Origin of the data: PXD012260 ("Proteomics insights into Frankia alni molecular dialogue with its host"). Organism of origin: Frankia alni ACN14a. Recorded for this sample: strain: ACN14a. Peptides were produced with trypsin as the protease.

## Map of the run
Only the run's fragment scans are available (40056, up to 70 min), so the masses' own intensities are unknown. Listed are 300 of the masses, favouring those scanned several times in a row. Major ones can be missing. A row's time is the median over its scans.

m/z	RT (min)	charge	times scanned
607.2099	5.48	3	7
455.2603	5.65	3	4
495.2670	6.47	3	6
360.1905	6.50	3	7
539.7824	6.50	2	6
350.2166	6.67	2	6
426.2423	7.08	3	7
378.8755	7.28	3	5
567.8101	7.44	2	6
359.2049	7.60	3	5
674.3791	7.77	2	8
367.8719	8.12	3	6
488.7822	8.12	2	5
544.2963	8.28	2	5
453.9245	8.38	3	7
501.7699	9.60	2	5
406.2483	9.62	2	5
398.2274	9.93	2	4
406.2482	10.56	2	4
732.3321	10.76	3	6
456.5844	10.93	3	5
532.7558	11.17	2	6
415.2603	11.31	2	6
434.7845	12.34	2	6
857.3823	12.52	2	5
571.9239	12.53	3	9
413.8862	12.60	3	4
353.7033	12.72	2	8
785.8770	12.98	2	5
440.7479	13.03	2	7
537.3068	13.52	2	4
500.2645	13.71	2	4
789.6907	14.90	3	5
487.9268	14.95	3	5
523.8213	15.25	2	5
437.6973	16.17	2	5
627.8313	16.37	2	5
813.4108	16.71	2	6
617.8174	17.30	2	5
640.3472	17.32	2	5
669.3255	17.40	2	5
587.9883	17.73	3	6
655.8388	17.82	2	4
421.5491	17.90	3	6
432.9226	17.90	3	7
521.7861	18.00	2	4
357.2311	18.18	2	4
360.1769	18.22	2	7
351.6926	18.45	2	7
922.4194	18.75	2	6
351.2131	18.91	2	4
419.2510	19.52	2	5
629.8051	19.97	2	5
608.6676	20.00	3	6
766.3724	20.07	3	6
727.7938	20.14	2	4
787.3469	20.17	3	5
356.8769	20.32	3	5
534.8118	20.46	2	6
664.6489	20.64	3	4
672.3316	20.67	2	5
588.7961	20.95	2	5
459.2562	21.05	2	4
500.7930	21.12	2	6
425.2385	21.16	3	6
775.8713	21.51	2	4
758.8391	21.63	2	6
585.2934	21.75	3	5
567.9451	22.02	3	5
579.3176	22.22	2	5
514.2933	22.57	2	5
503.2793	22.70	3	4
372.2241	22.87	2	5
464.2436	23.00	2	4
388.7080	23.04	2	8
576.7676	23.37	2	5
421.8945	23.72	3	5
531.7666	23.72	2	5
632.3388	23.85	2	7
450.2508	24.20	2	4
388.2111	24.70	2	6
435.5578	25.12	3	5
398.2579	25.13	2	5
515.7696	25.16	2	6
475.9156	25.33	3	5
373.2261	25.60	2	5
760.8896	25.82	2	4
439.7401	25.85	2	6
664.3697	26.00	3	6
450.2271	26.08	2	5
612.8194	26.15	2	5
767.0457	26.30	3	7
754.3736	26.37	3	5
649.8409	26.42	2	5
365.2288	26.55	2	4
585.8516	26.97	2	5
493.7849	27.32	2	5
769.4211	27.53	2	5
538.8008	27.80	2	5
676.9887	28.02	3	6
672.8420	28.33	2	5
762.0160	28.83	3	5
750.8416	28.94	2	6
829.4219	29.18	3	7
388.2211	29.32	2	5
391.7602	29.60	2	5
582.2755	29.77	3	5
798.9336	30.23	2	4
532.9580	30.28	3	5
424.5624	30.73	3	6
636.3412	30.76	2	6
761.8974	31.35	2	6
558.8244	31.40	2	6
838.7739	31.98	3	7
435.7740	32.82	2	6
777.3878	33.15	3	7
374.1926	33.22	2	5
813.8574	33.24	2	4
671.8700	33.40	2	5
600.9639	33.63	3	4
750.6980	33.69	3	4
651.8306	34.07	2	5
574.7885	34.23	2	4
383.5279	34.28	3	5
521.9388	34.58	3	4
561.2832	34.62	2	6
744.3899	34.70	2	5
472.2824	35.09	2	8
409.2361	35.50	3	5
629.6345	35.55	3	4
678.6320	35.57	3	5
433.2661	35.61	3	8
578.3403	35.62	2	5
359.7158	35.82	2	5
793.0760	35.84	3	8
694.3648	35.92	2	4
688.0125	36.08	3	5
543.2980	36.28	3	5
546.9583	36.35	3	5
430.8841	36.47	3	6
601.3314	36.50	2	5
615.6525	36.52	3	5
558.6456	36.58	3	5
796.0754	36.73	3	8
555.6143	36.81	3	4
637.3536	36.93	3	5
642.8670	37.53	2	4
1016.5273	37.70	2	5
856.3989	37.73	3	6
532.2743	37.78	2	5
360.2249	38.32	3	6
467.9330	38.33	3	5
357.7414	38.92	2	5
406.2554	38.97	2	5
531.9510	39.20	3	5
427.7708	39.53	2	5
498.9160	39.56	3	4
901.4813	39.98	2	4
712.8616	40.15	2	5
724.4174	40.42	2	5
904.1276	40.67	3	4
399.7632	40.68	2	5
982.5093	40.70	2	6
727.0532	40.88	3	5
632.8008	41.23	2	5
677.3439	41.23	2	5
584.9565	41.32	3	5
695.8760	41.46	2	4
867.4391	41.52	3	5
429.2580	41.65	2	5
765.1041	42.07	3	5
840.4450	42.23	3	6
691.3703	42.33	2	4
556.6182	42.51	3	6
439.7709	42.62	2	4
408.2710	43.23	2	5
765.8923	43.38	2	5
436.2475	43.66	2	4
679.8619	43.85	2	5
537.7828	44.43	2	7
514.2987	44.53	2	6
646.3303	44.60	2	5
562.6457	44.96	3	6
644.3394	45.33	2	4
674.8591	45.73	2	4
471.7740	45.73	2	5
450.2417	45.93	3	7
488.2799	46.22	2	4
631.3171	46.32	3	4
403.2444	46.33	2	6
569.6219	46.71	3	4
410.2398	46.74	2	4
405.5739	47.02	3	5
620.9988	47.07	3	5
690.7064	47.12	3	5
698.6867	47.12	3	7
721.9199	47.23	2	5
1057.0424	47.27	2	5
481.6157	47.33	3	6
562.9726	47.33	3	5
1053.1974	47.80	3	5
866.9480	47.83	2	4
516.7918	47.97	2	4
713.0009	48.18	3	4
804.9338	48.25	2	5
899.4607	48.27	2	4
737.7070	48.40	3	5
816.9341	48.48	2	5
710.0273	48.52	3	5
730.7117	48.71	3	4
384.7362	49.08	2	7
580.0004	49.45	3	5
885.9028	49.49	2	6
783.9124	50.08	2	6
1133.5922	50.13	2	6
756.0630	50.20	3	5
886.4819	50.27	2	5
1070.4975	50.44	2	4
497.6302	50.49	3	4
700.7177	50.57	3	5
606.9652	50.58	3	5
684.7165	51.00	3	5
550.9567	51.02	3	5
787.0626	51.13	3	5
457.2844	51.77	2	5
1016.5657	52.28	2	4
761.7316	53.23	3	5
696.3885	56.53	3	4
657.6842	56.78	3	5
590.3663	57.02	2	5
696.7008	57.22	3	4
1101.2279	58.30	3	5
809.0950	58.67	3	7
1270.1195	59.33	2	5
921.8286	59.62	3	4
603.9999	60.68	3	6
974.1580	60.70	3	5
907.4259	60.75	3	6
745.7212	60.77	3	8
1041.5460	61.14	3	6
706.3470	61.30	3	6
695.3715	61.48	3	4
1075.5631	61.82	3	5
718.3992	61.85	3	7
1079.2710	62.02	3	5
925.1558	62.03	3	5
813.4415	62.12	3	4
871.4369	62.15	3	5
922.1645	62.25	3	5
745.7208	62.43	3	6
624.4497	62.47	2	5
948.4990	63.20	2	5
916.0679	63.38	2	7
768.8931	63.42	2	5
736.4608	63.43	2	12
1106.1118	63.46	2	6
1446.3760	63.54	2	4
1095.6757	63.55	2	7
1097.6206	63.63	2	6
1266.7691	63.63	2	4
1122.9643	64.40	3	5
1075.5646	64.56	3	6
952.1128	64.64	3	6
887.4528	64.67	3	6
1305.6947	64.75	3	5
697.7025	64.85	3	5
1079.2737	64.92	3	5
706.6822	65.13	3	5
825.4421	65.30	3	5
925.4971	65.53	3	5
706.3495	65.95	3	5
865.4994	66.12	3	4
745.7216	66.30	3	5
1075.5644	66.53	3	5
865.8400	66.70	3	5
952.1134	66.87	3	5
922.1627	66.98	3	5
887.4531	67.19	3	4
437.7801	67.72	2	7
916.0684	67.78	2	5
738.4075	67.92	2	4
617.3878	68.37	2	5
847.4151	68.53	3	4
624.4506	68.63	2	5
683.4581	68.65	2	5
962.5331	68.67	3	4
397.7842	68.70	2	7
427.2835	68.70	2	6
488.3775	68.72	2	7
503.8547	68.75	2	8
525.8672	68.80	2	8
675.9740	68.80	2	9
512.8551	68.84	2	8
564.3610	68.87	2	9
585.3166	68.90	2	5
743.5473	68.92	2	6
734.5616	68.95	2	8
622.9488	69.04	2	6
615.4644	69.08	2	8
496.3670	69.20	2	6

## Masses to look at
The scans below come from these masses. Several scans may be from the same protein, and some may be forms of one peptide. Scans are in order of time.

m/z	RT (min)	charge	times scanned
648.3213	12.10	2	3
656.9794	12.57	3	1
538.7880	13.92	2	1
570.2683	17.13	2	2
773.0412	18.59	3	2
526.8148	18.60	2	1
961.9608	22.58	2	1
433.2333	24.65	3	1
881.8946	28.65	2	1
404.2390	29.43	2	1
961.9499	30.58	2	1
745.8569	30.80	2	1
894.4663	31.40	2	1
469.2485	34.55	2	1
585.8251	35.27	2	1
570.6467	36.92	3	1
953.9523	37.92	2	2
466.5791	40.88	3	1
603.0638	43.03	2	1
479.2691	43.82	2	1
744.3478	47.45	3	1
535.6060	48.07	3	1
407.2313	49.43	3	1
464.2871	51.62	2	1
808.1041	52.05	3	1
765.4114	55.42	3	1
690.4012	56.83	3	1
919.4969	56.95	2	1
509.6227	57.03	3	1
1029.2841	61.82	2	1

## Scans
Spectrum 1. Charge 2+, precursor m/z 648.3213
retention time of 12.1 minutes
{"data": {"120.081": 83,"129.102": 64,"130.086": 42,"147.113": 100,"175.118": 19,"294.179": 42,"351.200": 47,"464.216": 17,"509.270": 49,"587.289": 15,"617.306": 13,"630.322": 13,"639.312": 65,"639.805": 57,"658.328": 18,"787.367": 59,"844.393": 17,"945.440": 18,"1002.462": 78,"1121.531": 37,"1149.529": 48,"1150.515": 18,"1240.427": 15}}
Leading candidate: RGSASGAAEGTGFK
Certainty: very high, 99%
Source protein: Integral membrane protein (FRAAL5159, Q0RFE6)
Peak labels:
- 120.081: Imm-F
- 129.102: y1-H2O
- 130.086: y1-NH3
- 147.113: y1
- 294.179: y2
- 351.200: y3
- 464.216: b11-H2O++
- 509.270: y5
- 587.289: b7
- 639.312: precursor-H2O++
- 639.805: precursor-NH3++
- 658.328: b8
- 787.367: b9
- 844.393: b10
- 945.440: b11
- 1002.462: b12
- 1121.531: y13-H2O
- 1149.529: b13

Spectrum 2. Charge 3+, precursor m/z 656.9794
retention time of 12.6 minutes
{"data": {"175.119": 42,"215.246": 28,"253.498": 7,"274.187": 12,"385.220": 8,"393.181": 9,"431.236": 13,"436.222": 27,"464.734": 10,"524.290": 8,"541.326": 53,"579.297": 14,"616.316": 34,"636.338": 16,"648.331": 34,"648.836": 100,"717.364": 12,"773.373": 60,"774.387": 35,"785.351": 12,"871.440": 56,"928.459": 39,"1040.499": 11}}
Leading candidate: QGAGTGQGAGAGQGPGTGQGAGAR
Certainty: high, 90%
Source protein: DNA-directed DNA polymerase (FRAAL0612, Q0RT17)
Peak labels:
- 175.119: y1
- 431.236: y5
- 436.222: y10++
- 464.734: y11++
- 616.316: y7
- 717.364: y8
- 774.387: y9
- 785.351: b10
- 871.440: y10
- 928.459: y11

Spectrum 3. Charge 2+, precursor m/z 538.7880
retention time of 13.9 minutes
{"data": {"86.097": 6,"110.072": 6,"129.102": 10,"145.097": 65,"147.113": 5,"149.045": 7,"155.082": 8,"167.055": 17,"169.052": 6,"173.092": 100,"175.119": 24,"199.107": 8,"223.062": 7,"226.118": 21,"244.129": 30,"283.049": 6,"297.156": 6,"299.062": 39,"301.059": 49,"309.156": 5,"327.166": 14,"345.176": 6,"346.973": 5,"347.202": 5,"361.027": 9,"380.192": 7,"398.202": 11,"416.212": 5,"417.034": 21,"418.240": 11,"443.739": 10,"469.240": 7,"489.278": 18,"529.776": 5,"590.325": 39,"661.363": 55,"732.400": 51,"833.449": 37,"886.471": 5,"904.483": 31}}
Leading candidate: TAATAATAATAR
Certainty: very high, 99%
Source protein: TetR-family transcriptional regulator (FRAAL3977, Q0RIP8)
Peak labels:
- 145.097: a2
- 155.082: b2-H2O
- 173.092: b2
- 175.119: y1
- 226.118: b3-H2O
- 244.129: b3
- 327.166: b4-H2O
- 345.176: b4
- 347.202: y3
- 398.202: b5-H2O
- 416.212: b5
- 418.240: y4
- 443.739: y10-H2O++
- 469.240: b6-H2O
- 489.278: y5
- 590.325: y6
- 661.363: y7
- 732.400: y8
- 833.449: y9
- 886.471: y10-H2O
- 904.483: y10

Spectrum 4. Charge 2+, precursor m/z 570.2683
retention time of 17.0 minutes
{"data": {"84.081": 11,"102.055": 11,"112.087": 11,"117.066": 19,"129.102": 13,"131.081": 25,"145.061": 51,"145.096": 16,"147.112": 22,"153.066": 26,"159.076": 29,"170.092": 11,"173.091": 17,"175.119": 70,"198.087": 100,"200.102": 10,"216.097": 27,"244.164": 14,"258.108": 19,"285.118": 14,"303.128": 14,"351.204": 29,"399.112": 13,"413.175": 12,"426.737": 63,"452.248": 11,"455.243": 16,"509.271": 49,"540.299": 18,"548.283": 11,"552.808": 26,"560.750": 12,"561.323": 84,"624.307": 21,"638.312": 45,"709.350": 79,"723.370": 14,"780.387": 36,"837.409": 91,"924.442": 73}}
Compared with scan 1, this peptide measures about 156.11 Da lighter. Recurring here: that scan's y1, y3 and y5.
Leading candidate: GSASGAAEGTGFK
Certainty: very high, 99%
Source protein: Integral membrane protein (FRAAL5159, Q0RFE6)
Peak labels:
- 84.081: Imm-K-NH3
- 102.055: Imm-E
- 117.066: a2
- 129.102: y1-H2O
- 131.081: internal SA-CO
- 145.061: b2
- 147.112: y1
- 159.076: internal SA
- 198.087: b3-H2O
- 200.102: internal GAA
- 216.097: b3
- 258.108: internal AEG
- 285.118: b4-H2O
- 303.128: b4
- 351.204: y3
- 413.175: b6-H2O
- 452.248: y4
- 509.271: y5
- 638.312: y6
- 709.350: y7
- 780.387: y8
- 837.409: y9
- 924.442: y10

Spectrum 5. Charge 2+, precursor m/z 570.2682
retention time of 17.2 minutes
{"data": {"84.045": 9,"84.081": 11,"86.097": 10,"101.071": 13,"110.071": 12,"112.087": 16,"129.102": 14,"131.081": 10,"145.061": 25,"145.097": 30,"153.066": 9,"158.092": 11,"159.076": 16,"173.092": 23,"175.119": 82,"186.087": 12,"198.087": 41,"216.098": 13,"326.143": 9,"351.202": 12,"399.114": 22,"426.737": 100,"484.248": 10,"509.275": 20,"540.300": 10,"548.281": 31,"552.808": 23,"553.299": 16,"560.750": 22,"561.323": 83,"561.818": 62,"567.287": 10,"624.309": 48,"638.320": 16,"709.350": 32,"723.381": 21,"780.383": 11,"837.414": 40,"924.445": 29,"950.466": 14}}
The same precursor as scan 4 and at about the same time. Shared peaks include scan 4's b3, y3, y5, y6, y7, y8, y9 and y10.
Leading candidate: GSASGAAEGTGFK
Certainty: very high, 99%
Source protein: Integral membrane protein (FRAAL5159, Q0RFE6)
Peak labels:
- 84.045: Imm-E-H2O
- 84.081: Imm-K-NH3
- 129.102: y1-H2O
- 145.061: b2
- 198.087: b3-H2O
- 216.098: b3
- 351.202: y3
- 509.275: y5
- 638.320: y6
- 709.350: y7
- 780.383: y8
- 837.414: y9
- 924.445: y10

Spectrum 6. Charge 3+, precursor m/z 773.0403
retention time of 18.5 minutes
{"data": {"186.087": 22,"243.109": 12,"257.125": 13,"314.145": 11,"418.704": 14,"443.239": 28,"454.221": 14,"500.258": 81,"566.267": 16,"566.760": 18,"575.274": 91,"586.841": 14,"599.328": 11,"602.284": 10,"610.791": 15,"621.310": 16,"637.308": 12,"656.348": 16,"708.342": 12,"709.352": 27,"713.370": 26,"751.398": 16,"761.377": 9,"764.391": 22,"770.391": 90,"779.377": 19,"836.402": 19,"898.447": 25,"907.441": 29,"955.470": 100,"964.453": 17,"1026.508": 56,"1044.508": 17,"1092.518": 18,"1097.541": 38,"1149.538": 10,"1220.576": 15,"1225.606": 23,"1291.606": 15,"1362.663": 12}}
Leading candidate: HGLGAGQSAGAGQGAAAGQGGGVGPGGGR
Certainty: very high, 99%
Source protein: DNA-directed DNA polymerase (FRAAL0612, Q0RT17)
Peak labels:
- 186.087: internal GQ
- 243.109: internal GQG
- 257.125: internal AGQ
- 314.145: internal GAGQ
- 418.704: b10++
- 443.239: y5
- 454.221: b11++
- 500.258: y6
- 566.267: b14-H2O++
- 566.760: b14-NH3++
- 575.274: b14++
- 599.328: y7
- 602.284: b15-NH3++
- 610.791: b15++
- 621.310: b7
- 637.308: b16-H2O++
- 656.348: y8
- 708.342: b8
- 713.370: y9
- 770.391: y10
- 779.377: b9
- 836.402: b10
- 898.447: y11
- 907.441: b11
- 955.470: y12
- 964.453: b12
- 1026.508: y13
- 1092.518: b13
- 1097.541: y14
- 1149.538: b14
- 1220.576: b15
- 1225.606: y16
- 1291.606: b16
- 1362.663: b17

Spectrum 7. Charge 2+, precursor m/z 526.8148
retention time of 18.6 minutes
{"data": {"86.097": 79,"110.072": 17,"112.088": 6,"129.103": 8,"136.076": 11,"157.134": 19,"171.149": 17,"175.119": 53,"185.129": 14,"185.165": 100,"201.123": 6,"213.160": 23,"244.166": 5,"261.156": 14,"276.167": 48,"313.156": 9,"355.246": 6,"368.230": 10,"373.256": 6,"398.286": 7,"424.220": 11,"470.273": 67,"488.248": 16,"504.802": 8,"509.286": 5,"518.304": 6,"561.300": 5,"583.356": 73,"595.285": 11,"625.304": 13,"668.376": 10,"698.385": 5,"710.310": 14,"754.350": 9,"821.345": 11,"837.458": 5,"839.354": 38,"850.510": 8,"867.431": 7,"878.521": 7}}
Leading candidate: VVRDPTPLR
Certainty: very high, 99%
Source protein: Zn-dependent membrane protease (FRAAL2248, Q0RNJ1)
Peak labels:
- 86.097: Imm-L/I
- 112.088: Imm-R-NH3
- 171.149: a2
- 175.119: y1
- 355.246: b3
- 368.230: y3-NH3
- 470.273: b4
- 518.304: precursor-NH3++
- 583.356: y5
- 668.376: b6
- 698.385: y6
- 837.458: y7-NH3
Looks chimeric with: LVEDGNYGGK (2+, m/z 526.26): b2 213.160, y3 261.156, y4 424.220, y6 595.285, y7 710.310, y8 839.354

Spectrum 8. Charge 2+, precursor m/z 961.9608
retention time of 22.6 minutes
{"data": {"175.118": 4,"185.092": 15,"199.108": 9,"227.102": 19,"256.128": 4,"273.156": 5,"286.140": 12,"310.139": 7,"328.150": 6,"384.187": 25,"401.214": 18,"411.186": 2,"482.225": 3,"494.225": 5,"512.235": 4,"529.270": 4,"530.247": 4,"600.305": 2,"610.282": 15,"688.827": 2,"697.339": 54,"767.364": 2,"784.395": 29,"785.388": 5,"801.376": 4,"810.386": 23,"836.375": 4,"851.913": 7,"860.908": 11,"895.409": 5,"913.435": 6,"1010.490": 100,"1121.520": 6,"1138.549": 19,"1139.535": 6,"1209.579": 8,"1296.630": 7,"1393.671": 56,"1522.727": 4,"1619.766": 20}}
Leading candidate: TTTPEPSAQPEPSAQPER
Certainty: very high, 99%
Source protein: ABC transporter, ATP-binding protein (FRAAL6034, Q0RD16)
Peak labels:
- 175.118: y1
- 185.092: b2-H2O
- 199.108: internal TP
- 227.102: internal PE
- 256.128: internal PSA
- 286.140: b3-H2O
- 310.139: internal TPE-H2O
- 328.150: internal TPE
- 384.187: y3-NH3
- 401.214: y3
- 411.186: internal PEPS
- 482.225: internal PEPSA
- 512.235: b5-H2O
- 529.270: y4
- 530.247: b5
- 600.305: y5
- 610.282: internal PEPSAQ
- 688.827: y13-NH3++
- 697.339: y13++
- 767.364: b8-H2O
- 784.395: y7
- 801.376: y15-H2O++
- 810.386: y15++
- 851.913: y16-H2O++
- 860.908: y16++
- 895.409: b9-H2O
- 913.435: b9
- 1010.490: b10
- 1121.520: b11-H2O
- 1138.549: y10
- 1139.535: b11
- 1209.579: y11
- 1296.630: y12
- 1393.671: y13
- 1522.727: b15
- 1619.766: b16

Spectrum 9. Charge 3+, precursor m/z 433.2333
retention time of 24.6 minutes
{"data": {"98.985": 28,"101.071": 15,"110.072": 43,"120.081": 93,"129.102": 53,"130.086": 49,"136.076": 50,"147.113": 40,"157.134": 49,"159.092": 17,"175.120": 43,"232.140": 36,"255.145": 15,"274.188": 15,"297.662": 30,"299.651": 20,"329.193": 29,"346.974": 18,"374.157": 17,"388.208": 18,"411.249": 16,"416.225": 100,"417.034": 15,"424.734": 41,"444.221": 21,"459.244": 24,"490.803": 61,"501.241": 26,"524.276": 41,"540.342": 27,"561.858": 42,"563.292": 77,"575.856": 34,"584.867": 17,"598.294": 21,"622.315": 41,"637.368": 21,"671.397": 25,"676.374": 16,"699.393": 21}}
Leading candidate: LHHAYLFSGPR
Certainty: very high, 99%
Source protein: DNA-directed DNA polymerase (FRAAL0612, Q0RT17)
Peak labels:
- 110.072: Imm-H
- 120.081: Imm-F
- 136.076: Imm-Y
- 175.120: y1
- 255.145: y2-NH3
- 329.193: y3
- 388.208: b3
- 416.225: y4
- 459.244: b4
- 524.276: y9++
- 563.292: y5
- 622.315: b5
- 676.374: y6
Looks chimeric with: AGVRPFAPGPDGR (3+, m/z 432.90): y2 232.140, y4 444.221, y5 501.241, y6 598.294, b7 699.393

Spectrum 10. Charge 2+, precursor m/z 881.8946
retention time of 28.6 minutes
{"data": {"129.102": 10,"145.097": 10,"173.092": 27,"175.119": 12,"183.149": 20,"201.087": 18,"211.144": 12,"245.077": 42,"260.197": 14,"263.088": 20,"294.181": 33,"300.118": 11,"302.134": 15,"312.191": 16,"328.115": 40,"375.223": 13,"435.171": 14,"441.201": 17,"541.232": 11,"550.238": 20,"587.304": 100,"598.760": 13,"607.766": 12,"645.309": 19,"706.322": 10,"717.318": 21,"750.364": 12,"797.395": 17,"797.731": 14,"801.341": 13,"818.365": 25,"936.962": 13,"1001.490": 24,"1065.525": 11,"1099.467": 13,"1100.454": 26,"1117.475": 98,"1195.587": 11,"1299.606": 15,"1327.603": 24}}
Leading candidate: QTSREDTPSDPITAED as its M+1 isotope
Certainty: high, 90%
Source protein: ABC transporter, ATP-binding protein (FRAAL6034, Q0RD16)
Peak labels:
- 145.097: internal TA-CO
- 173.092: internal TA
- 183.149: internal PI-CO
- 201.087: internal AE
- 211.144: internal PI
- 245.077: y2-H2O
- 263.088: y2
- 294.181: internal PIT-H2O
- 300.118: b3-NH3
- 302.134: internal TAE
- 312.191: internal PIT
- 435.171: y4
- 550.238: b10-H2O++
- 598.760: b11-H2O++
- 607.766: b11++
- 645.309: y6
- 706.322: b13-NH3++
- 717.318: b6
- 801.341: b7-NH3
- 818.365: b7
- 1099.467: b10-H2O
- 1100.454: b10-NH3
- 1117.475: b10
- 1327.603: b12

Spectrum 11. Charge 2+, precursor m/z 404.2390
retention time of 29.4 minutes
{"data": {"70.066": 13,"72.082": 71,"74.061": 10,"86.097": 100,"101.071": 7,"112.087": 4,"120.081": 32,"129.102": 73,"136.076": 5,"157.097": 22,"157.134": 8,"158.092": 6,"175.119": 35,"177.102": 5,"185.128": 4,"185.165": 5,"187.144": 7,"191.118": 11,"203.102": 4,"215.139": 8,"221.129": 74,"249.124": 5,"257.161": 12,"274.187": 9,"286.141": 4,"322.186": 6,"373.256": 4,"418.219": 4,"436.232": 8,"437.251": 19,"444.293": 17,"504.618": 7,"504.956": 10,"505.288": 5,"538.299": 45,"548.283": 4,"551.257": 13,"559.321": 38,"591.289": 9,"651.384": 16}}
Leading candidate: GVITYVR
Certainty: very high, 99%
Source protein: Elongation factor 4 (lepA, Q0RP81)
Peak labels:
- 72.082: Imm-V
- 74.061: Imm-T
- 86.097: Imm-L/I
- 112.087: Imm-R-NH3
- 129.102: a2
- 136.076: Imm-Y
- 157.097: b2
- 158.092: y1-NH3
- 175.119: y1
- 187.144: internal IT-CO
- 215.139: internal IT
- 257.161: y2-NH3
- 274.187: y2
- 437.251: y3
- 538.299: y4
- 651.384: y5

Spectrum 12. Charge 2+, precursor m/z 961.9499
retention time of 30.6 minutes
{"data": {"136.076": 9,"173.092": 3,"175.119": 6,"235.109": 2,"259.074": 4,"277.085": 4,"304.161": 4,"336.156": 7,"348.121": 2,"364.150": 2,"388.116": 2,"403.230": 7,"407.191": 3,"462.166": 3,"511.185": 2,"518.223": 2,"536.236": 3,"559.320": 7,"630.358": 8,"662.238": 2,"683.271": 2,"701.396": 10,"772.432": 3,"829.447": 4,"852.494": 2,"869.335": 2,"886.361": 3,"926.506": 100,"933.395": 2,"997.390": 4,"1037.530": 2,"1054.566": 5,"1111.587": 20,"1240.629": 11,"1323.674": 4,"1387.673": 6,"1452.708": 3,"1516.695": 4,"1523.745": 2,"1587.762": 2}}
Leading candidate: TAYAEM(ox)EGQPGAAAGVVER
Certainty: very high, 99%
Source protein: Integral membrane protein (FRAAL5159, Q0RFE6)
Peak labels:
- 136.076: Imm-Y
- 173.092: b2
- 175.119: y1
- 235.109: internal AY
- 259.074: internal EM(ox)-H2O
- 277.085: internal EM(ox)
- 304.161: y2
- 336.156: b3
- 348.121: internal AEM(ox)
- 364.150: internal YAE
- 403.230: y3
- 407.191: b4
- 462.166: internal M(ox)EGQ
- 511.185: internal YAEM(ox)
- 518.223: b5-H2O
- 536.236: b5
- 559.320: y5
- 630.358: y6
- 683.271: b6
- 701.396: y7
- 772.432: y8
- 829.447: y9
- 869.335: b8
- 926.506: y10
- 933.395: b9-CH4SO
- 997.390: b9
- 1037.530: y11-NH3
- 1054.566: y11
- 1111.587: y12
- 1240.629: y13
- 1323.674: y14-CH4SO
- 1387.673: y14
- 1452.708: y15-CH4SO
- 1516.695: y15
- 1523.745: y16-CH4SO

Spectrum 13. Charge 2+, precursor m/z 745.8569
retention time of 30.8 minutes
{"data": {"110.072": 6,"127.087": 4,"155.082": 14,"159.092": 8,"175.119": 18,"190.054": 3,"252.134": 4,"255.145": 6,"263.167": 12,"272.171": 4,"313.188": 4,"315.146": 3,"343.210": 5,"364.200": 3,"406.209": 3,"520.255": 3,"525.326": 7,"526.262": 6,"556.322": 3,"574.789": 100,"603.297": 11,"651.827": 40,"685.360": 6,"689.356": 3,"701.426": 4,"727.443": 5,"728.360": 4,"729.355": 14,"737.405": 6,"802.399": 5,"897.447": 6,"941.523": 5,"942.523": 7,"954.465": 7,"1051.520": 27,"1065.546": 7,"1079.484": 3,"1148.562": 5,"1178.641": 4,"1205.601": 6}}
Leading candidate: GMPGPPGPDEAAAPAR
Certainty: very high, 98%
Source protein: DNA-directed DNA polymerase (FRAAL0612, Q0RT17)
Peak labels:
- 127.087: internal PG-CO
- 155.082: internal PG
- 175.119: y1
- 252.134: internal PGP
- 343.210: y3
- 406.209: internal PGPPG
- 526.262: y11++
- 556.322: y6
- 574.789: y12++
- 603.297: y13++
- 651.827: y14++
- 685.360: y7
- 897.447: y9
- 954.465: y10
- 1051.520: y11
- 1148.562: y12
- 1205.601: y13

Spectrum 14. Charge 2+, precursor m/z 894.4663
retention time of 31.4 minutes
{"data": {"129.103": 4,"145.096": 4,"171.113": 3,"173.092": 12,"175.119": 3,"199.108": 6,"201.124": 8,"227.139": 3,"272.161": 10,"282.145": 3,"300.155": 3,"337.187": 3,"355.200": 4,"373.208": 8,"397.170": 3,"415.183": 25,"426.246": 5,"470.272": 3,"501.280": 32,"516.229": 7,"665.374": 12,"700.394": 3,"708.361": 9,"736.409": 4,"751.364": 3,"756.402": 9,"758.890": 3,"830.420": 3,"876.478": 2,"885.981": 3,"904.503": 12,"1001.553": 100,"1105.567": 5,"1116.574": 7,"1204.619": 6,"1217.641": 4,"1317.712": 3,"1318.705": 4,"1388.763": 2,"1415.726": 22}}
Leading candidate: TAVTPTTDPPAAPAAPGPR
Certainty: very high, 99%
Source protein: ABC transporter, ATP-binding protein (FRAAL6034, Q0RD16)
Peak labels:
- 145.096: a2
- 171.113: internal AV
- 173.092: b2
- 175.119: y1
- 199.108: internal TP
- 201.124: internal VT
- 272.161: b3
- 282.145: internal TPT-H2O
- 300.155: internal TPT
- 337.187: internal PPAA
- 355.200: b4-H2O
- 373.208: b4
- 415.183: internal PTTD
- 426.246: y4
- 501.280: y11++
- 665.374: y7
- 708.361: y15++
- 736.409: y8
- 758.890: y16++
- 904.503: y10
- 1001.553: y11
- 1116.574: y12
- 1217.641: y13
- 1415.726: y15

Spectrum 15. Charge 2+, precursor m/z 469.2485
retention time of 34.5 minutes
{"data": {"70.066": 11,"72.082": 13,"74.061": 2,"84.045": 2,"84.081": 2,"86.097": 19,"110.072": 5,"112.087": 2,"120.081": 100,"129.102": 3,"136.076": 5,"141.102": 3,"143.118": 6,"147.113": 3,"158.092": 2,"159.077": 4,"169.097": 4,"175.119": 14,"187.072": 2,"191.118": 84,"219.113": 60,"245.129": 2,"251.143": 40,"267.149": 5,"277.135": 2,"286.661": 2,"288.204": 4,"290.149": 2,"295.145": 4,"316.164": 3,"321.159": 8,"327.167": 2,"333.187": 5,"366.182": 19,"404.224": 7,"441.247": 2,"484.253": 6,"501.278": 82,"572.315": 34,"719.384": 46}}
Leading candidate: AFFAPASAR
Certainty: very high, 99%
Source protein: DNA-directed DNA polymerase (FRAAL0612, Q0RT17)
Peak labels:
- 70.066: Imm-P
- 112.087: Imm-R-NH3
- 120.081: Imm-F
- 141.102: internal AP-CO
- 158.092: y1-NH3
- 159.077: internal AS
- 169.097: internal AP
- 175.119: y1
- 191.118: a2
- 219.113: b2
- 251.143: y5++
- 267.149: internal FF-CO
- 286.661: y6++
- 295.145: internal FF
- 316.164: y3-NH3
- 327.167: internal APAS
- 333.187: y3
- 366.182: b3
- 404.224: y4
- 484.253: y5-NH3
- 501.278: y5
- 572.315: y6
- 719.384: y7

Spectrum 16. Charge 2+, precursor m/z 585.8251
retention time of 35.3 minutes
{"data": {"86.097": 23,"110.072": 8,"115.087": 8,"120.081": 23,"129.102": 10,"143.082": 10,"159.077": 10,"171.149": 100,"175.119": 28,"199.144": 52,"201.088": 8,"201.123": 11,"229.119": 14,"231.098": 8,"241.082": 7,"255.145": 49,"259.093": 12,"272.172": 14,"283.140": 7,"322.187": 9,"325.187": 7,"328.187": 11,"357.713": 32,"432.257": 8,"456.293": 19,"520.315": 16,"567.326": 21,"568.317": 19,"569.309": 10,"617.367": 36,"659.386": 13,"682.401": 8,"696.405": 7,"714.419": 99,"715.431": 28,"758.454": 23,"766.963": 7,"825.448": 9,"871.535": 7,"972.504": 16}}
Leading candidate: VVEEPPPYLK
Certainty: very high, 99%
Source protein: DNA-directed DNA polymerase (FRAAL0612, Q0RT17)
Peak labels:
- 86.097: Imm-L/I
- 129.102: y1-H2O
- 171.149: a2
- 199.144: b2
- 201.123: internal VE-CO
- 229.119: internal VE
- 231.098: internal EE-CO
- 241.082: internal EE-H2O
- 259.093: internal EE
- 328.187: b3
- 357.713: y6++
- 520.315: y4
- 568.317: internal PPPYL
- 617.367: y5
- 714.419: y6
- 825.448: y7-H2O
- 972.504: y8
Looks chimeric with: AAASIVQVGVTR (2+, m/z 586.34): b2 143.082, y1 175.119, y4 432.257, y6 659.386, y7 758.454, y8 871.535

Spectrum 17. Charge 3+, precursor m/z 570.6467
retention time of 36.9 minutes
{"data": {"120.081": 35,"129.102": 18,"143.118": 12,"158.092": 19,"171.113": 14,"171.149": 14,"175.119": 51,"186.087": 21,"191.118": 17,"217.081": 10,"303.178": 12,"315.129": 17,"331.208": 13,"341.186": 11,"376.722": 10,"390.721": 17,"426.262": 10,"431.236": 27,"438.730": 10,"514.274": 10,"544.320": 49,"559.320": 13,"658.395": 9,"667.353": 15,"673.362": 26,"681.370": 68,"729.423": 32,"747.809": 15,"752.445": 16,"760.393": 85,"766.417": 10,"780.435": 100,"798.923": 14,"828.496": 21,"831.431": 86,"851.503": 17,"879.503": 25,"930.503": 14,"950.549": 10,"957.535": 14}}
Leading candidate: IGGRPAEVVASELQQR
Certainty: very high, 99%
Source protein: ABC transporter, ATP-binding protein (FRAAL6034, Q0RD16)
Peak labels:
- 143.118: a2
- 158.092: y1-NH3
- 171.113: b2
- 175.119: y1
- 217.081: internal SE
- 303.178: y2
- 341.186: b7++
- 390.721: b8++
- 431.236: y3
- 544.320: y4
- 673.362: y5
- 681.370: b7
- 752.445: a8
- 760.393: y6
- 780.435: b8
- 798.923: y15++
- 831.431: y7
- 851.503: a9
- 879.503: b9
- 930.503: y8
- 950.549: b10

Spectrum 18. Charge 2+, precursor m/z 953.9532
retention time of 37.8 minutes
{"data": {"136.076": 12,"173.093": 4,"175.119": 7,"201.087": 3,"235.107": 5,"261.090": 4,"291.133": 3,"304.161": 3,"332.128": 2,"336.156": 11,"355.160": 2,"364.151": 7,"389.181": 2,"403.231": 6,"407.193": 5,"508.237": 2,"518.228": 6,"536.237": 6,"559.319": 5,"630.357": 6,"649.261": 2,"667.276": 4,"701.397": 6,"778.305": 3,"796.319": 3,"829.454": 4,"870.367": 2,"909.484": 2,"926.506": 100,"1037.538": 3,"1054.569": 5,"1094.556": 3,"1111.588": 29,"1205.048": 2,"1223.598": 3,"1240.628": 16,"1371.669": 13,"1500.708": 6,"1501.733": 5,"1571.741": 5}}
Compared with scan 12, this peptide measures about 15.99 Da lighter. Shared peaks include that scan's y5, y6, y7, y9, y10, y11, y12 and y13. Moved by the same mass: that scan's b6 to 667.276, y14 to 1371.669, y15 to 1500.708.
Leading candidate: TAYAEMEGQPGAAAGVVER
Certainty: very high, 99%
Source protein: Integral membrane protein (FRAAL5159, Q0RFE6)
Peak labels:
- 136.076: Imm-Y
- 173.093: b2
- 175.119: y1
- 201.087: internal AE
- 235.107: internal AY
- 261.090: internal EM
- 304.161: y2
- 332.128: internal AEM
- 336.156: b3
- 364.151: internal YAE
- 389.181: b4-H2O
- 403.231: y3
- 407.193: b4
- 508.237: a5
- 518.228: b5-H2O
- 536.237: b5
- 559.319: y5
- 630.357: y6
- 649.261: b6-H2O
- 667.276: b6
- 701.397: y7
- 778.305: b7-H2O
- 796.319: b7
- 829.454: y9
- 909.484: y10-NH3
- 926.506: y10
- 1037.538: y11-NH3
- 1054.569: y11
- 1094.556: y12-NH3
- 1111.588: y12
- 1223.598: y13-NH3
- 1240.628: y13
- 1371.669: y14
- 1500.708: y15
- 1571.741: y16

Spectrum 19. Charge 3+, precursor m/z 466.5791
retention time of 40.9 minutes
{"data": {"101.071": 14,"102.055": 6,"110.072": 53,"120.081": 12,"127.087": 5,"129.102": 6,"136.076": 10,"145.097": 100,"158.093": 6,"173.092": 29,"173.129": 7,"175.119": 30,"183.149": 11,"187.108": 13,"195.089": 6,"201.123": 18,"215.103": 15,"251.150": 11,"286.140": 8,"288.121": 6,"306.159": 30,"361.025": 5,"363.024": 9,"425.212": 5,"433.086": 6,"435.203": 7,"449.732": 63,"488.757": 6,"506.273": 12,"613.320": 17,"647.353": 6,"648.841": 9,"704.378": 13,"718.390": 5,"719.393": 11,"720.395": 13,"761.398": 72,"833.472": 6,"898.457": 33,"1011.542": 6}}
Leading candidate: TADVLHGGLVEMR
Certainty: very high, 99%
Source protein: DNA-directed DNA polymerase (FRAAL0612, Q0RT17)
Peak labels:
- 102.055: Imm-E
- 110.072: Imm-H
- 145.097: a2
- 158.093: y1-NH3
- 173.092: b2
- 175.119: y1
- 187.108: internal DV-CO
- 195.089: internal HG
- 215.103: internal DV
- 251.150: internal LH
- 286.140: internal ADV
- 288.121: b3
- 306.159: y2
- 435.203: y3
- 449.732: y8++
- 506.273: y9++
- 613.320: y11++
- 647.353: y5
- 648.841: y12++
- 704.378: y6
- 761.398: y7
- 898.457: y8
- 1011.542: y9

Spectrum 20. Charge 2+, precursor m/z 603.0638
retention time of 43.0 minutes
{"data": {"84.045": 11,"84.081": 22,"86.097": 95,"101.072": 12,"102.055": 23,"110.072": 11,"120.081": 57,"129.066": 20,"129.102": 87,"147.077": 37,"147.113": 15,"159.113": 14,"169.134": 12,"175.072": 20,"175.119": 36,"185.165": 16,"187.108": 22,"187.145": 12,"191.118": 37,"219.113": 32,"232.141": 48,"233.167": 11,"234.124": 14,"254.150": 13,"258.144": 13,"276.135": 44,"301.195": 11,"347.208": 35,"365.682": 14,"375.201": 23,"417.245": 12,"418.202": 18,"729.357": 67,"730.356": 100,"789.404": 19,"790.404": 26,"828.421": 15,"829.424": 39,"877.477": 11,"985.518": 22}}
Leading candidate: unidentified

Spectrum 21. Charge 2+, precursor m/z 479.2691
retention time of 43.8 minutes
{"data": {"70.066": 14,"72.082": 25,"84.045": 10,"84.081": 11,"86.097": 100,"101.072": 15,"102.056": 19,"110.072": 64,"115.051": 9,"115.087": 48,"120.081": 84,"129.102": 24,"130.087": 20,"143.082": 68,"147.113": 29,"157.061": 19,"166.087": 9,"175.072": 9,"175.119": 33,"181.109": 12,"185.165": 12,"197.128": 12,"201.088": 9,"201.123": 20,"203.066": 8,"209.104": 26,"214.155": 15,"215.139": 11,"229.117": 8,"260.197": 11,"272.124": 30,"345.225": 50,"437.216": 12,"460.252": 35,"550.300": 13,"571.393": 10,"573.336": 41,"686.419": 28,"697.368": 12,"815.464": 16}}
Leading candidate: AAELLDGLR
Certainty: high, 90%
Source protein: TetR-family transcriptional regulator (FRAAL3977, Q0RIP8)
Peak labels:
- 84.045: Imm-E-H2O
- 86.097: Imm-L/I
- 102.056: Imm-E
- 115.087: a2
- 143.082: b2
- 175.119: y1
- 201.088: internal AE
- 201.123: internal LD-CO
- 229.117: internal LD
- 272.124: b3
- 345.225: y3
- 460.252: y4
- 573.336: y5
- 686.419: y6
- 815.464: y7

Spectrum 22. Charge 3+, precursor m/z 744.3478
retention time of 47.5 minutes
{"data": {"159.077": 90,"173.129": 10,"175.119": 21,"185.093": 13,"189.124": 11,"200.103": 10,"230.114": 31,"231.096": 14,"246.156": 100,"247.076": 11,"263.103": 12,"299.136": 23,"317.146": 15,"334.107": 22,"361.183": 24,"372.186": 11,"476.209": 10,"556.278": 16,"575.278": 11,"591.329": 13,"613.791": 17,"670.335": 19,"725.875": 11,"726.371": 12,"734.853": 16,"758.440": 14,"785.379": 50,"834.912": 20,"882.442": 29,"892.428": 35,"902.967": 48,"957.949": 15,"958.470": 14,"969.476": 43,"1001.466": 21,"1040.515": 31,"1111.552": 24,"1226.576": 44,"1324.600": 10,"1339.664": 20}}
Leading candidate: TGASMDVTEIDAASHGLVDDAR
Certainty: very high, 99%
Source protein: DNA-directed DNA polymerase (FRAAL0612, Q0RT17)
Peak labels:
- 159.077: b2
- 175.119: y1
- 230.114: b3
- 231.096: internal TE
- 246.156: y2
- 247.076: internal MD
- 299.136: b4-H2O
- 317.146: b4
- 334.107: internal SMD
- 361.183: y3
- 476.209: y4
- 556.278: y11++
- 575.278: y5
- 613.791: y12++
- 670.335: y13++
- 734.853: y14++
- 785.379: y15++
- 834.912: y16++
- 882.442: y8
- 892.428: y17++
- 957.949: y18++
- 969.476: y9
- 1001.466: y19++
- 1040.515: y10
- 1111.552: y11
- 1226.576: y12
- 1339.664: y13

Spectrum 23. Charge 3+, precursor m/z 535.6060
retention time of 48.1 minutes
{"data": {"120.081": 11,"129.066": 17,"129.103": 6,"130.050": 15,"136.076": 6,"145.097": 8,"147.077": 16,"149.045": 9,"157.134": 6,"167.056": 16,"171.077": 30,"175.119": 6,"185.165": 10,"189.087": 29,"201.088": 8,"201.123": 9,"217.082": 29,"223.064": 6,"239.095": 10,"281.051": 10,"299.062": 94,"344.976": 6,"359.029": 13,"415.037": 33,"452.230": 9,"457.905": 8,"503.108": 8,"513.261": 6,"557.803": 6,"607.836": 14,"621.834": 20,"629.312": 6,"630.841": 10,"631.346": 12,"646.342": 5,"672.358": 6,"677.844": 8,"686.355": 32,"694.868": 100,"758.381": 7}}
Leading candidate: unidentified

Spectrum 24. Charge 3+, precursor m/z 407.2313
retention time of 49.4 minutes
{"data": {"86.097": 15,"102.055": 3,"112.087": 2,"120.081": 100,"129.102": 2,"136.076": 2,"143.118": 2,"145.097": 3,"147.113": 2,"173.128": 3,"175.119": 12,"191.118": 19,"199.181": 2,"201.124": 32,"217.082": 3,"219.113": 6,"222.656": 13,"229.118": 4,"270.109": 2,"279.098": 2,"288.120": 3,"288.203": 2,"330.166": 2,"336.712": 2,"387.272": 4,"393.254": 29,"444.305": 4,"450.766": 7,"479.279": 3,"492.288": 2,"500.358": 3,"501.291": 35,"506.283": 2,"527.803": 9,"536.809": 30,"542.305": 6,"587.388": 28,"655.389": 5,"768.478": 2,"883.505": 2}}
Leading candidate: FATDLLDRLR
Certainty: very high, 99%
Source protein: DNA-directed DNA polymerase (FRAAL0612, Q0RT17)
Peak labels:
- 86.097: Imm-L/I
- 112.087: Imm-R-NH3
- 120.081: Imm-F
- 175.119: y1
- 191.118: a2
- 201.124: internal DL-CO
- 217.082: internal TD
- 219.113: b2
- 222.656: y3++
- 229.118: internal DL
- 270.109: internal ATD-H2O
- 288.120: internal ATD
- 288.203: y2
- 330.166: internal TDL
- 336.712: y5++
- 393.254: y6++
- 444.305: y3
- 450.766: y7++
- 492.288: y8-H2O++
- 501.291: y8++
- 527.803: y9-H2O++
- 536.809: y9++
- 542.305: y4-NH3
- 655.389: y5-NH3
- 768.478: y6-NH3
- 883.505: y7-NH3

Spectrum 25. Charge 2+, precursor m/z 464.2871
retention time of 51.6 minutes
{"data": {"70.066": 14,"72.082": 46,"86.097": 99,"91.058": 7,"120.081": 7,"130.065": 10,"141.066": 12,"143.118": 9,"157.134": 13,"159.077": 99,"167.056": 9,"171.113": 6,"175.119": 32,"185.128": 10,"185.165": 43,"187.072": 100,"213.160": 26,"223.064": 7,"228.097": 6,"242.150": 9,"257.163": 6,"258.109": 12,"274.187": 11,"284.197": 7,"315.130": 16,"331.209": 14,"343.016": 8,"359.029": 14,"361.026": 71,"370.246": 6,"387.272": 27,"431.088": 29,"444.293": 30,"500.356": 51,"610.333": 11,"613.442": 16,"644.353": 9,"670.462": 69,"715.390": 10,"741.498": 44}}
Leading candidate: DAAGLLLVR
Certainty: very high, 99%
Source protein: ABC transporter, ATP-binding protein (FRAAL6034, Q0RD16)
Peak labels:
- 72.082: Imm-V
- 86.097: Imm-L/I
- 143.118: internal GL-CO
- 159.077: a2
- 171.113: internal GL
- 175.119: y1
- 185.165: internal LV-CO
- 187.072: b2
- 213.160: internal LV
- 242.150: internal AGL
- 257.163: y2-NH3
- 258.109: b3
- 274.187: y2
- 284.197: internal GLL
- 315.130: b4
- 370.246: y3-NH3
- 387.272: y3
- 500.356: y4
- 613.442: y5
- 670.462: y6
- 741.498: y7

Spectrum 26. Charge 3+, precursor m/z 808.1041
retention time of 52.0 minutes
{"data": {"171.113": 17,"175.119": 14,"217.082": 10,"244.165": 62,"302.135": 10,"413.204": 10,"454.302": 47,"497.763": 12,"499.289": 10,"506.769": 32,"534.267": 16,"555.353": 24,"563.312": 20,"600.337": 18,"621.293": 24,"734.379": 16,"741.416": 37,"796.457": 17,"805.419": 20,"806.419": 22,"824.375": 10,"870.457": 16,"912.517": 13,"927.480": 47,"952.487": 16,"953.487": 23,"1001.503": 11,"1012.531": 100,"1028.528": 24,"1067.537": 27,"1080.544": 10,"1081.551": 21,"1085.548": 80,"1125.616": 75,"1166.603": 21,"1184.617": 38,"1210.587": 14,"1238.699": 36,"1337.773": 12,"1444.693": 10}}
Leading candidate: KVVGDTPVTDIIVGTGEGETPLPK
Certainty: very high, 99%
Source protein: Integral membrane protein (FRAAL5159, Q0RFE6)
Peak labels:
- 217.082: internal DT
- 244.165: y2
- 413.204: internal DTPV
- 454.302: y4
- 497.763: b10-H2O++
- 499.289: b5
- 506.769: b10++
- 555.353: y5
- 563.312: b11++
- 600.337: b6
- 741.416: y7
- 796.457: b8
- 805.419: y16-NH3++
- 870.457: y8
- 927.480: y9
- 1012.531: b10
- 1028.528: y10
- 1067.537: y11-H2O
- 1085.548: y11
- 1125.616: b11
- 1166.603: y12-H2O
- 1184.617: y12
- 1238.699: b12
- 1337.773: b13

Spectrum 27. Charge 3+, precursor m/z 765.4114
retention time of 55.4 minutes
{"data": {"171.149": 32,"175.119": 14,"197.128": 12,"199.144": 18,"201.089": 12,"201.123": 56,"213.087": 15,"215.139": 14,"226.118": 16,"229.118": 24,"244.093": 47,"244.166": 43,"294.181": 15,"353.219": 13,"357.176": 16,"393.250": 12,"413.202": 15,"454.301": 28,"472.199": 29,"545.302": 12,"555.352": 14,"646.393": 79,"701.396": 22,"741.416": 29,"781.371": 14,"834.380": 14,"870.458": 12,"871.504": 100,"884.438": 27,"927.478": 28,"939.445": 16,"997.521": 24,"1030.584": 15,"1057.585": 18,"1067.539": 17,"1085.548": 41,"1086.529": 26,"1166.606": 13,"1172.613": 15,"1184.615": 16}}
Against scan 26, the neutral mass is about 128.08 Da lighter. Shared peaks include that scan's y2, y4, y5, y7, y8, y9, y11 and y12. Moved by the same mass: that scan's b10 to 884.438 (b9 here), b11 to 997.521 (b10 here).
Leading candidate: VVGDTPVTDIIVGTGEGETPLPK
Certainty: very high, 99%
Source protein: Integral membrane protein (FRAAL5159, Q0RFE6)
Peak labels:
- 171.149: a2
- 199.144: b2
- 244.093: internal GEG
- 244.166: y2
- 413.202: internal DTPV
- 454.301: y4
- 555.352: y5
- 741.416: y7
- 870.458: y8
- 884.438: b9
- 927.478: y9
- 997.521: b10
- 1067.539: y11-H2O
- 1085.548: y11
- 1166.606: y12-H2O
- 1184.615: y12

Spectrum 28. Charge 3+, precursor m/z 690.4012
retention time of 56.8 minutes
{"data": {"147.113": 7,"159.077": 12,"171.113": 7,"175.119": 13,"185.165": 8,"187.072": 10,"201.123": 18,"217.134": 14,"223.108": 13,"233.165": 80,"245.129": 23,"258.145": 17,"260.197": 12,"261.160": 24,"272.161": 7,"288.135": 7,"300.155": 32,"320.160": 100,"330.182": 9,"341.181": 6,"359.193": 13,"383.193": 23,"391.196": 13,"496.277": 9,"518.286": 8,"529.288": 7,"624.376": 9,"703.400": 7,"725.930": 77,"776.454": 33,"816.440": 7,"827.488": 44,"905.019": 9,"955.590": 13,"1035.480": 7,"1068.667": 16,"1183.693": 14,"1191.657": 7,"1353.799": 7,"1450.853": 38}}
Leading candidate: LFSAVTPGLDIKPLVEELK
Certainty: very high, 99%
Source protein: ABC transporter, ATP-binding protein (FRAAL6034, Q0RD16)
Peak labels:
- 147.113: y1
- 159.077: internal SA
- 171.113: internal AV
- 201.123: internal VT
- 233.165: a2
- 258.145: internal SAV
- 260.197: y2
- 261.160: b2
- 272.161: internal AVT
- 330.182: b3-H2O
- 359.193: internal SAVT
- 383.193: internal PGLD
- 496.277: internal PGLDI
- 518.286: y4
- 624.376: internal PGLDIK
- 725.930: y13++
- 776.454: b15++
- 827.488: y7
- 905.019: y17++
- 955.590: y8
- 1068.667: y9
- 1183.693: y10
- 1353.799: y12
- 1450.853: y13

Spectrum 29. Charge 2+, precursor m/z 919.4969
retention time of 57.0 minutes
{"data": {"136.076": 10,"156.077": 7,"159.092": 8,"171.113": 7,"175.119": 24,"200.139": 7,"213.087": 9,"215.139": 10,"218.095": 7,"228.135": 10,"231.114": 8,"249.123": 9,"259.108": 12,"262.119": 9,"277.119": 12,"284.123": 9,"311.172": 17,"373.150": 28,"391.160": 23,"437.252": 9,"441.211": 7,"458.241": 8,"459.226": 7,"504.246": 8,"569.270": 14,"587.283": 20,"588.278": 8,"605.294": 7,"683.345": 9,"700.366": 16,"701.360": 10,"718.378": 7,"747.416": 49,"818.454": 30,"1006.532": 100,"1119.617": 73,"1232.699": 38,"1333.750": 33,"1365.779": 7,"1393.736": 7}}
Leading candidate: EFNLTLISTAPNVVYR as its M+1 isotope
Certainty: very high, 99%
Source protein: Elongation factor 4 (lepA, Q0RP81)
Peak labels:
- 136.076: Imm-Y
- 175.119: y1
- 200.139: internal NL-CO
- 215.139: internal LT
- 228.135: internal NL
- 249.123: a2
- 259.108: b2-H2O
- 262.119: internal FN
- 277.119: b2
- 311.172: internal PNV
- 373.150: b3-H2O
- 391.160: b3
- 437.252: y3
- 504.246: b4
- 587.283: b5-H2O
- 605.294: b5
- 700.366: b6-H2O
- 718.378: b6
- 747.416: y6
- 818.454: y7
- 1006.532: y9
- 1119.617: y10
- 1232.699: y11
- 1333.750: y12

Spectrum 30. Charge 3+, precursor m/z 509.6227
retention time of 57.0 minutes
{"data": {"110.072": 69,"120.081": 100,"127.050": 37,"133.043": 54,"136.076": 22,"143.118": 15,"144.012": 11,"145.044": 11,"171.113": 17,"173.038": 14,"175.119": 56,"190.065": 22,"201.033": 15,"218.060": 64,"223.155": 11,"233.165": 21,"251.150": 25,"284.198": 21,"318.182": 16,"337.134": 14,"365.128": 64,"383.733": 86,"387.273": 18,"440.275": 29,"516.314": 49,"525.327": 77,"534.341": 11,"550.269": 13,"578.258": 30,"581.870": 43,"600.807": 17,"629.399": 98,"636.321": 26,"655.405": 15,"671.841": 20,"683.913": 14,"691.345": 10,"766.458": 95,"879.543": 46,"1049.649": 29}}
Leading candidate: C(cam)GFLGLLHLEIVR
Certainty: very high, 99%
Source protein: Elongation factor 4 (lepA, Q0RP81)
Peak labels:
- 110.072: Imm-H
- 120.081: Imm-F
- 133.043: a1
- 143.118: internal LG-CO
- 171.113: internal LG
- 175.119: y1
- 190.065: a2
- 218.060: b2
- 223.155: internal LH-CO
- 251.150: internal LH
- 284.198: internal LGL
- 318.182: internal GFL
- 337.134: a3
- 365.128: b3
- 383.733: y6++
- 387.273: y3
- 440.275: y7++
- 516.314: y4
- 525.327: y9++
- 581.870: y10++
- 629.399: y5
- 655.405: y11++
- 683.913: y12++
- 766.458: y6
- 879.543: y7
- 1049.649: y9

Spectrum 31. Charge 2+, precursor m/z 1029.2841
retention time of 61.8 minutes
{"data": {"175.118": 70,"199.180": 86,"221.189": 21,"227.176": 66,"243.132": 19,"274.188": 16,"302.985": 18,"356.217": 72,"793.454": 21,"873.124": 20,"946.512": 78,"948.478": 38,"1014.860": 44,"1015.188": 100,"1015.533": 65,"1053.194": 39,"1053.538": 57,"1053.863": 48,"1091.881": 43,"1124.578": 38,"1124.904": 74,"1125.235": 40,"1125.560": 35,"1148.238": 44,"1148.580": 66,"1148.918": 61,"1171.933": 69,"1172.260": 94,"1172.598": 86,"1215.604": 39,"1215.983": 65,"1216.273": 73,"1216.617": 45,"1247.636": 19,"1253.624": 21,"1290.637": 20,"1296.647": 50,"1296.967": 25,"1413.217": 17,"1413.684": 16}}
Leading candidate: none found

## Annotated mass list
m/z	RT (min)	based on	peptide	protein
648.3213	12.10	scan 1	RGSASGAAEGTGFK	Integral membrane protein (Q0RFE6)
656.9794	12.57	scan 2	QGAGTGQGAGAGQGPGTGQGAGAR	DNA-directed DNA polymerase (Q0RT17)
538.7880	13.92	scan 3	TAATAATAATAR	TetR-family transcriptional regulator (Q0RIP8)
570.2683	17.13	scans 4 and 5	GSASGAAEGTGFK	Integral membrane protein (Q0RFE6)
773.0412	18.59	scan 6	HGLGAGQSAGAGQGAAAGQGGGVGPGGGR	DNA-directed DNA polymerase (Q0RT17)
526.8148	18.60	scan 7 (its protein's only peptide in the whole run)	VVRDPTPLR	Zn-dependent membrane protease (Q0RNJ1) (rests on one peptide)
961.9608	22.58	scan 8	TTTPEPSAQPEPSAQPER	ABC transporter, ATP-binding protein (Q0RD16)
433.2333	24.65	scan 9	LHHAYLFSGPR	DNA-directed DNA polymerase (Q0RT17)
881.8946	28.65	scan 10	QTSREDTPSDPITAED as its M+1 isotope	ABC transporter, ATP-binding protein (Q0RD16)
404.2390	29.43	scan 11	GVITYVR	lepA
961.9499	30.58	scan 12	TAYAEM(ox)EGQPGAAAGVVER	Integral membrane protein (Q0RFE6)
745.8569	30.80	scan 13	GMPGPPGPDEAAAPAR	DNA-directed DNA polymerase (Q0RT17)
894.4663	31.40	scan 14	TAVTPTTDPPAAPAAPGPR	ABC transporter, ATP-binding protein (Q0RD16)
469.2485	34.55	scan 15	AFFAPASAR	DNA-directed DNA polymerase (Q0RT17)
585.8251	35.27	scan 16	VVEEPPPYLK	DNA-directed DNA polymerase (Q0RT17)
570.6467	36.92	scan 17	IGGRPAEVVASELQQR	ABC transporter, ATP-binding protein (Q0RD16)
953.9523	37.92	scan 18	TAYAEMEGQPGAAAGVVER	Integral membrane protein (Q0RFE6)
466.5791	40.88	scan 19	TADVLHGGLVEMR	DNA-directed DNA polymerase (Q0RT17)
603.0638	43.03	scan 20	unlabelled	-
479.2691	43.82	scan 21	AAELLDGLR	TetR-family transcriptional regulator (Q0RIP8)
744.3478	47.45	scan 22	TGASMDVTEIDAASHGLVDDAR	DNA-directed DNA polymerase (Q0RT17)
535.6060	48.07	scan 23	unlabelled	-
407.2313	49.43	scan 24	FATDLLDRLR	DNA-directed DNA polymerase (Q0RT17)
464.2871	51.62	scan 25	DAAGLLLVR	ABC transporter, ATP-binding protein (Q0RD16)
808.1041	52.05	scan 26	KVVGDTPVTDIIVGTGEGETPLPK	Integral membrane protein (Q0RFE6)
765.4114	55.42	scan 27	VVGDTPVTDIIVGTGEGETPLPK	Integral membrane protein (Q0RFE6)
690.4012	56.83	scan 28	LFSAVTPGLDIKPLVEELK	ABC transporter, ATP-binding protein (Q0RD16)
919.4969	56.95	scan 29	EFNLTLISTAPNVVYR as its M+1 isotope	lepA
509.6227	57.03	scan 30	C(cam)GFLGLLHLEIVR	lepA
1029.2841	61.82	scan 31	unlabelled	-

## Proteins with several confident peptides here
- Scans 1, 4, 5, 12, 18, 26 and 27: 5 peptides of Integral membrane protein (FRAAL5159, Q0RFE6). These scans cover residues 73-86, 157-175 and 228-251 of its 301 residues.
- Scans 2, 6, 9, 13, 15, 16, 19, 22 and 24: 9 peptides of DNA-directed DNA polymerase (FRAAL0612, Q0RT17). These scans cover residues 36-46, 83-104, 110-118, 141-150, 281-290, 333-345, 424-439 and 512-564 of its 1016 residues.
- Scans 3 and 21: 2 peptides of TetR-family transcriptional regulator (FRAAL3977, Q0RIP8). These scans cover residues 93-101 and 155-166 of its 214 residues.
- Scans 8, 10, 14, 17, 25 and 28: 6 peptides of ABC transporter, ATP-binding protein (FRAAL6034, Q0RD16). These scans cover residues 77-92, 218-236, 301-309, 549-566, 639-657 and 670-685 of its 685 residues.
- Scans 11, 29 and 30: 3 peptides of Elongation factor 4 (lepA, Q0RP81). These scans cover residues 217-223, 352-364 and 370-385 of its 615 residues.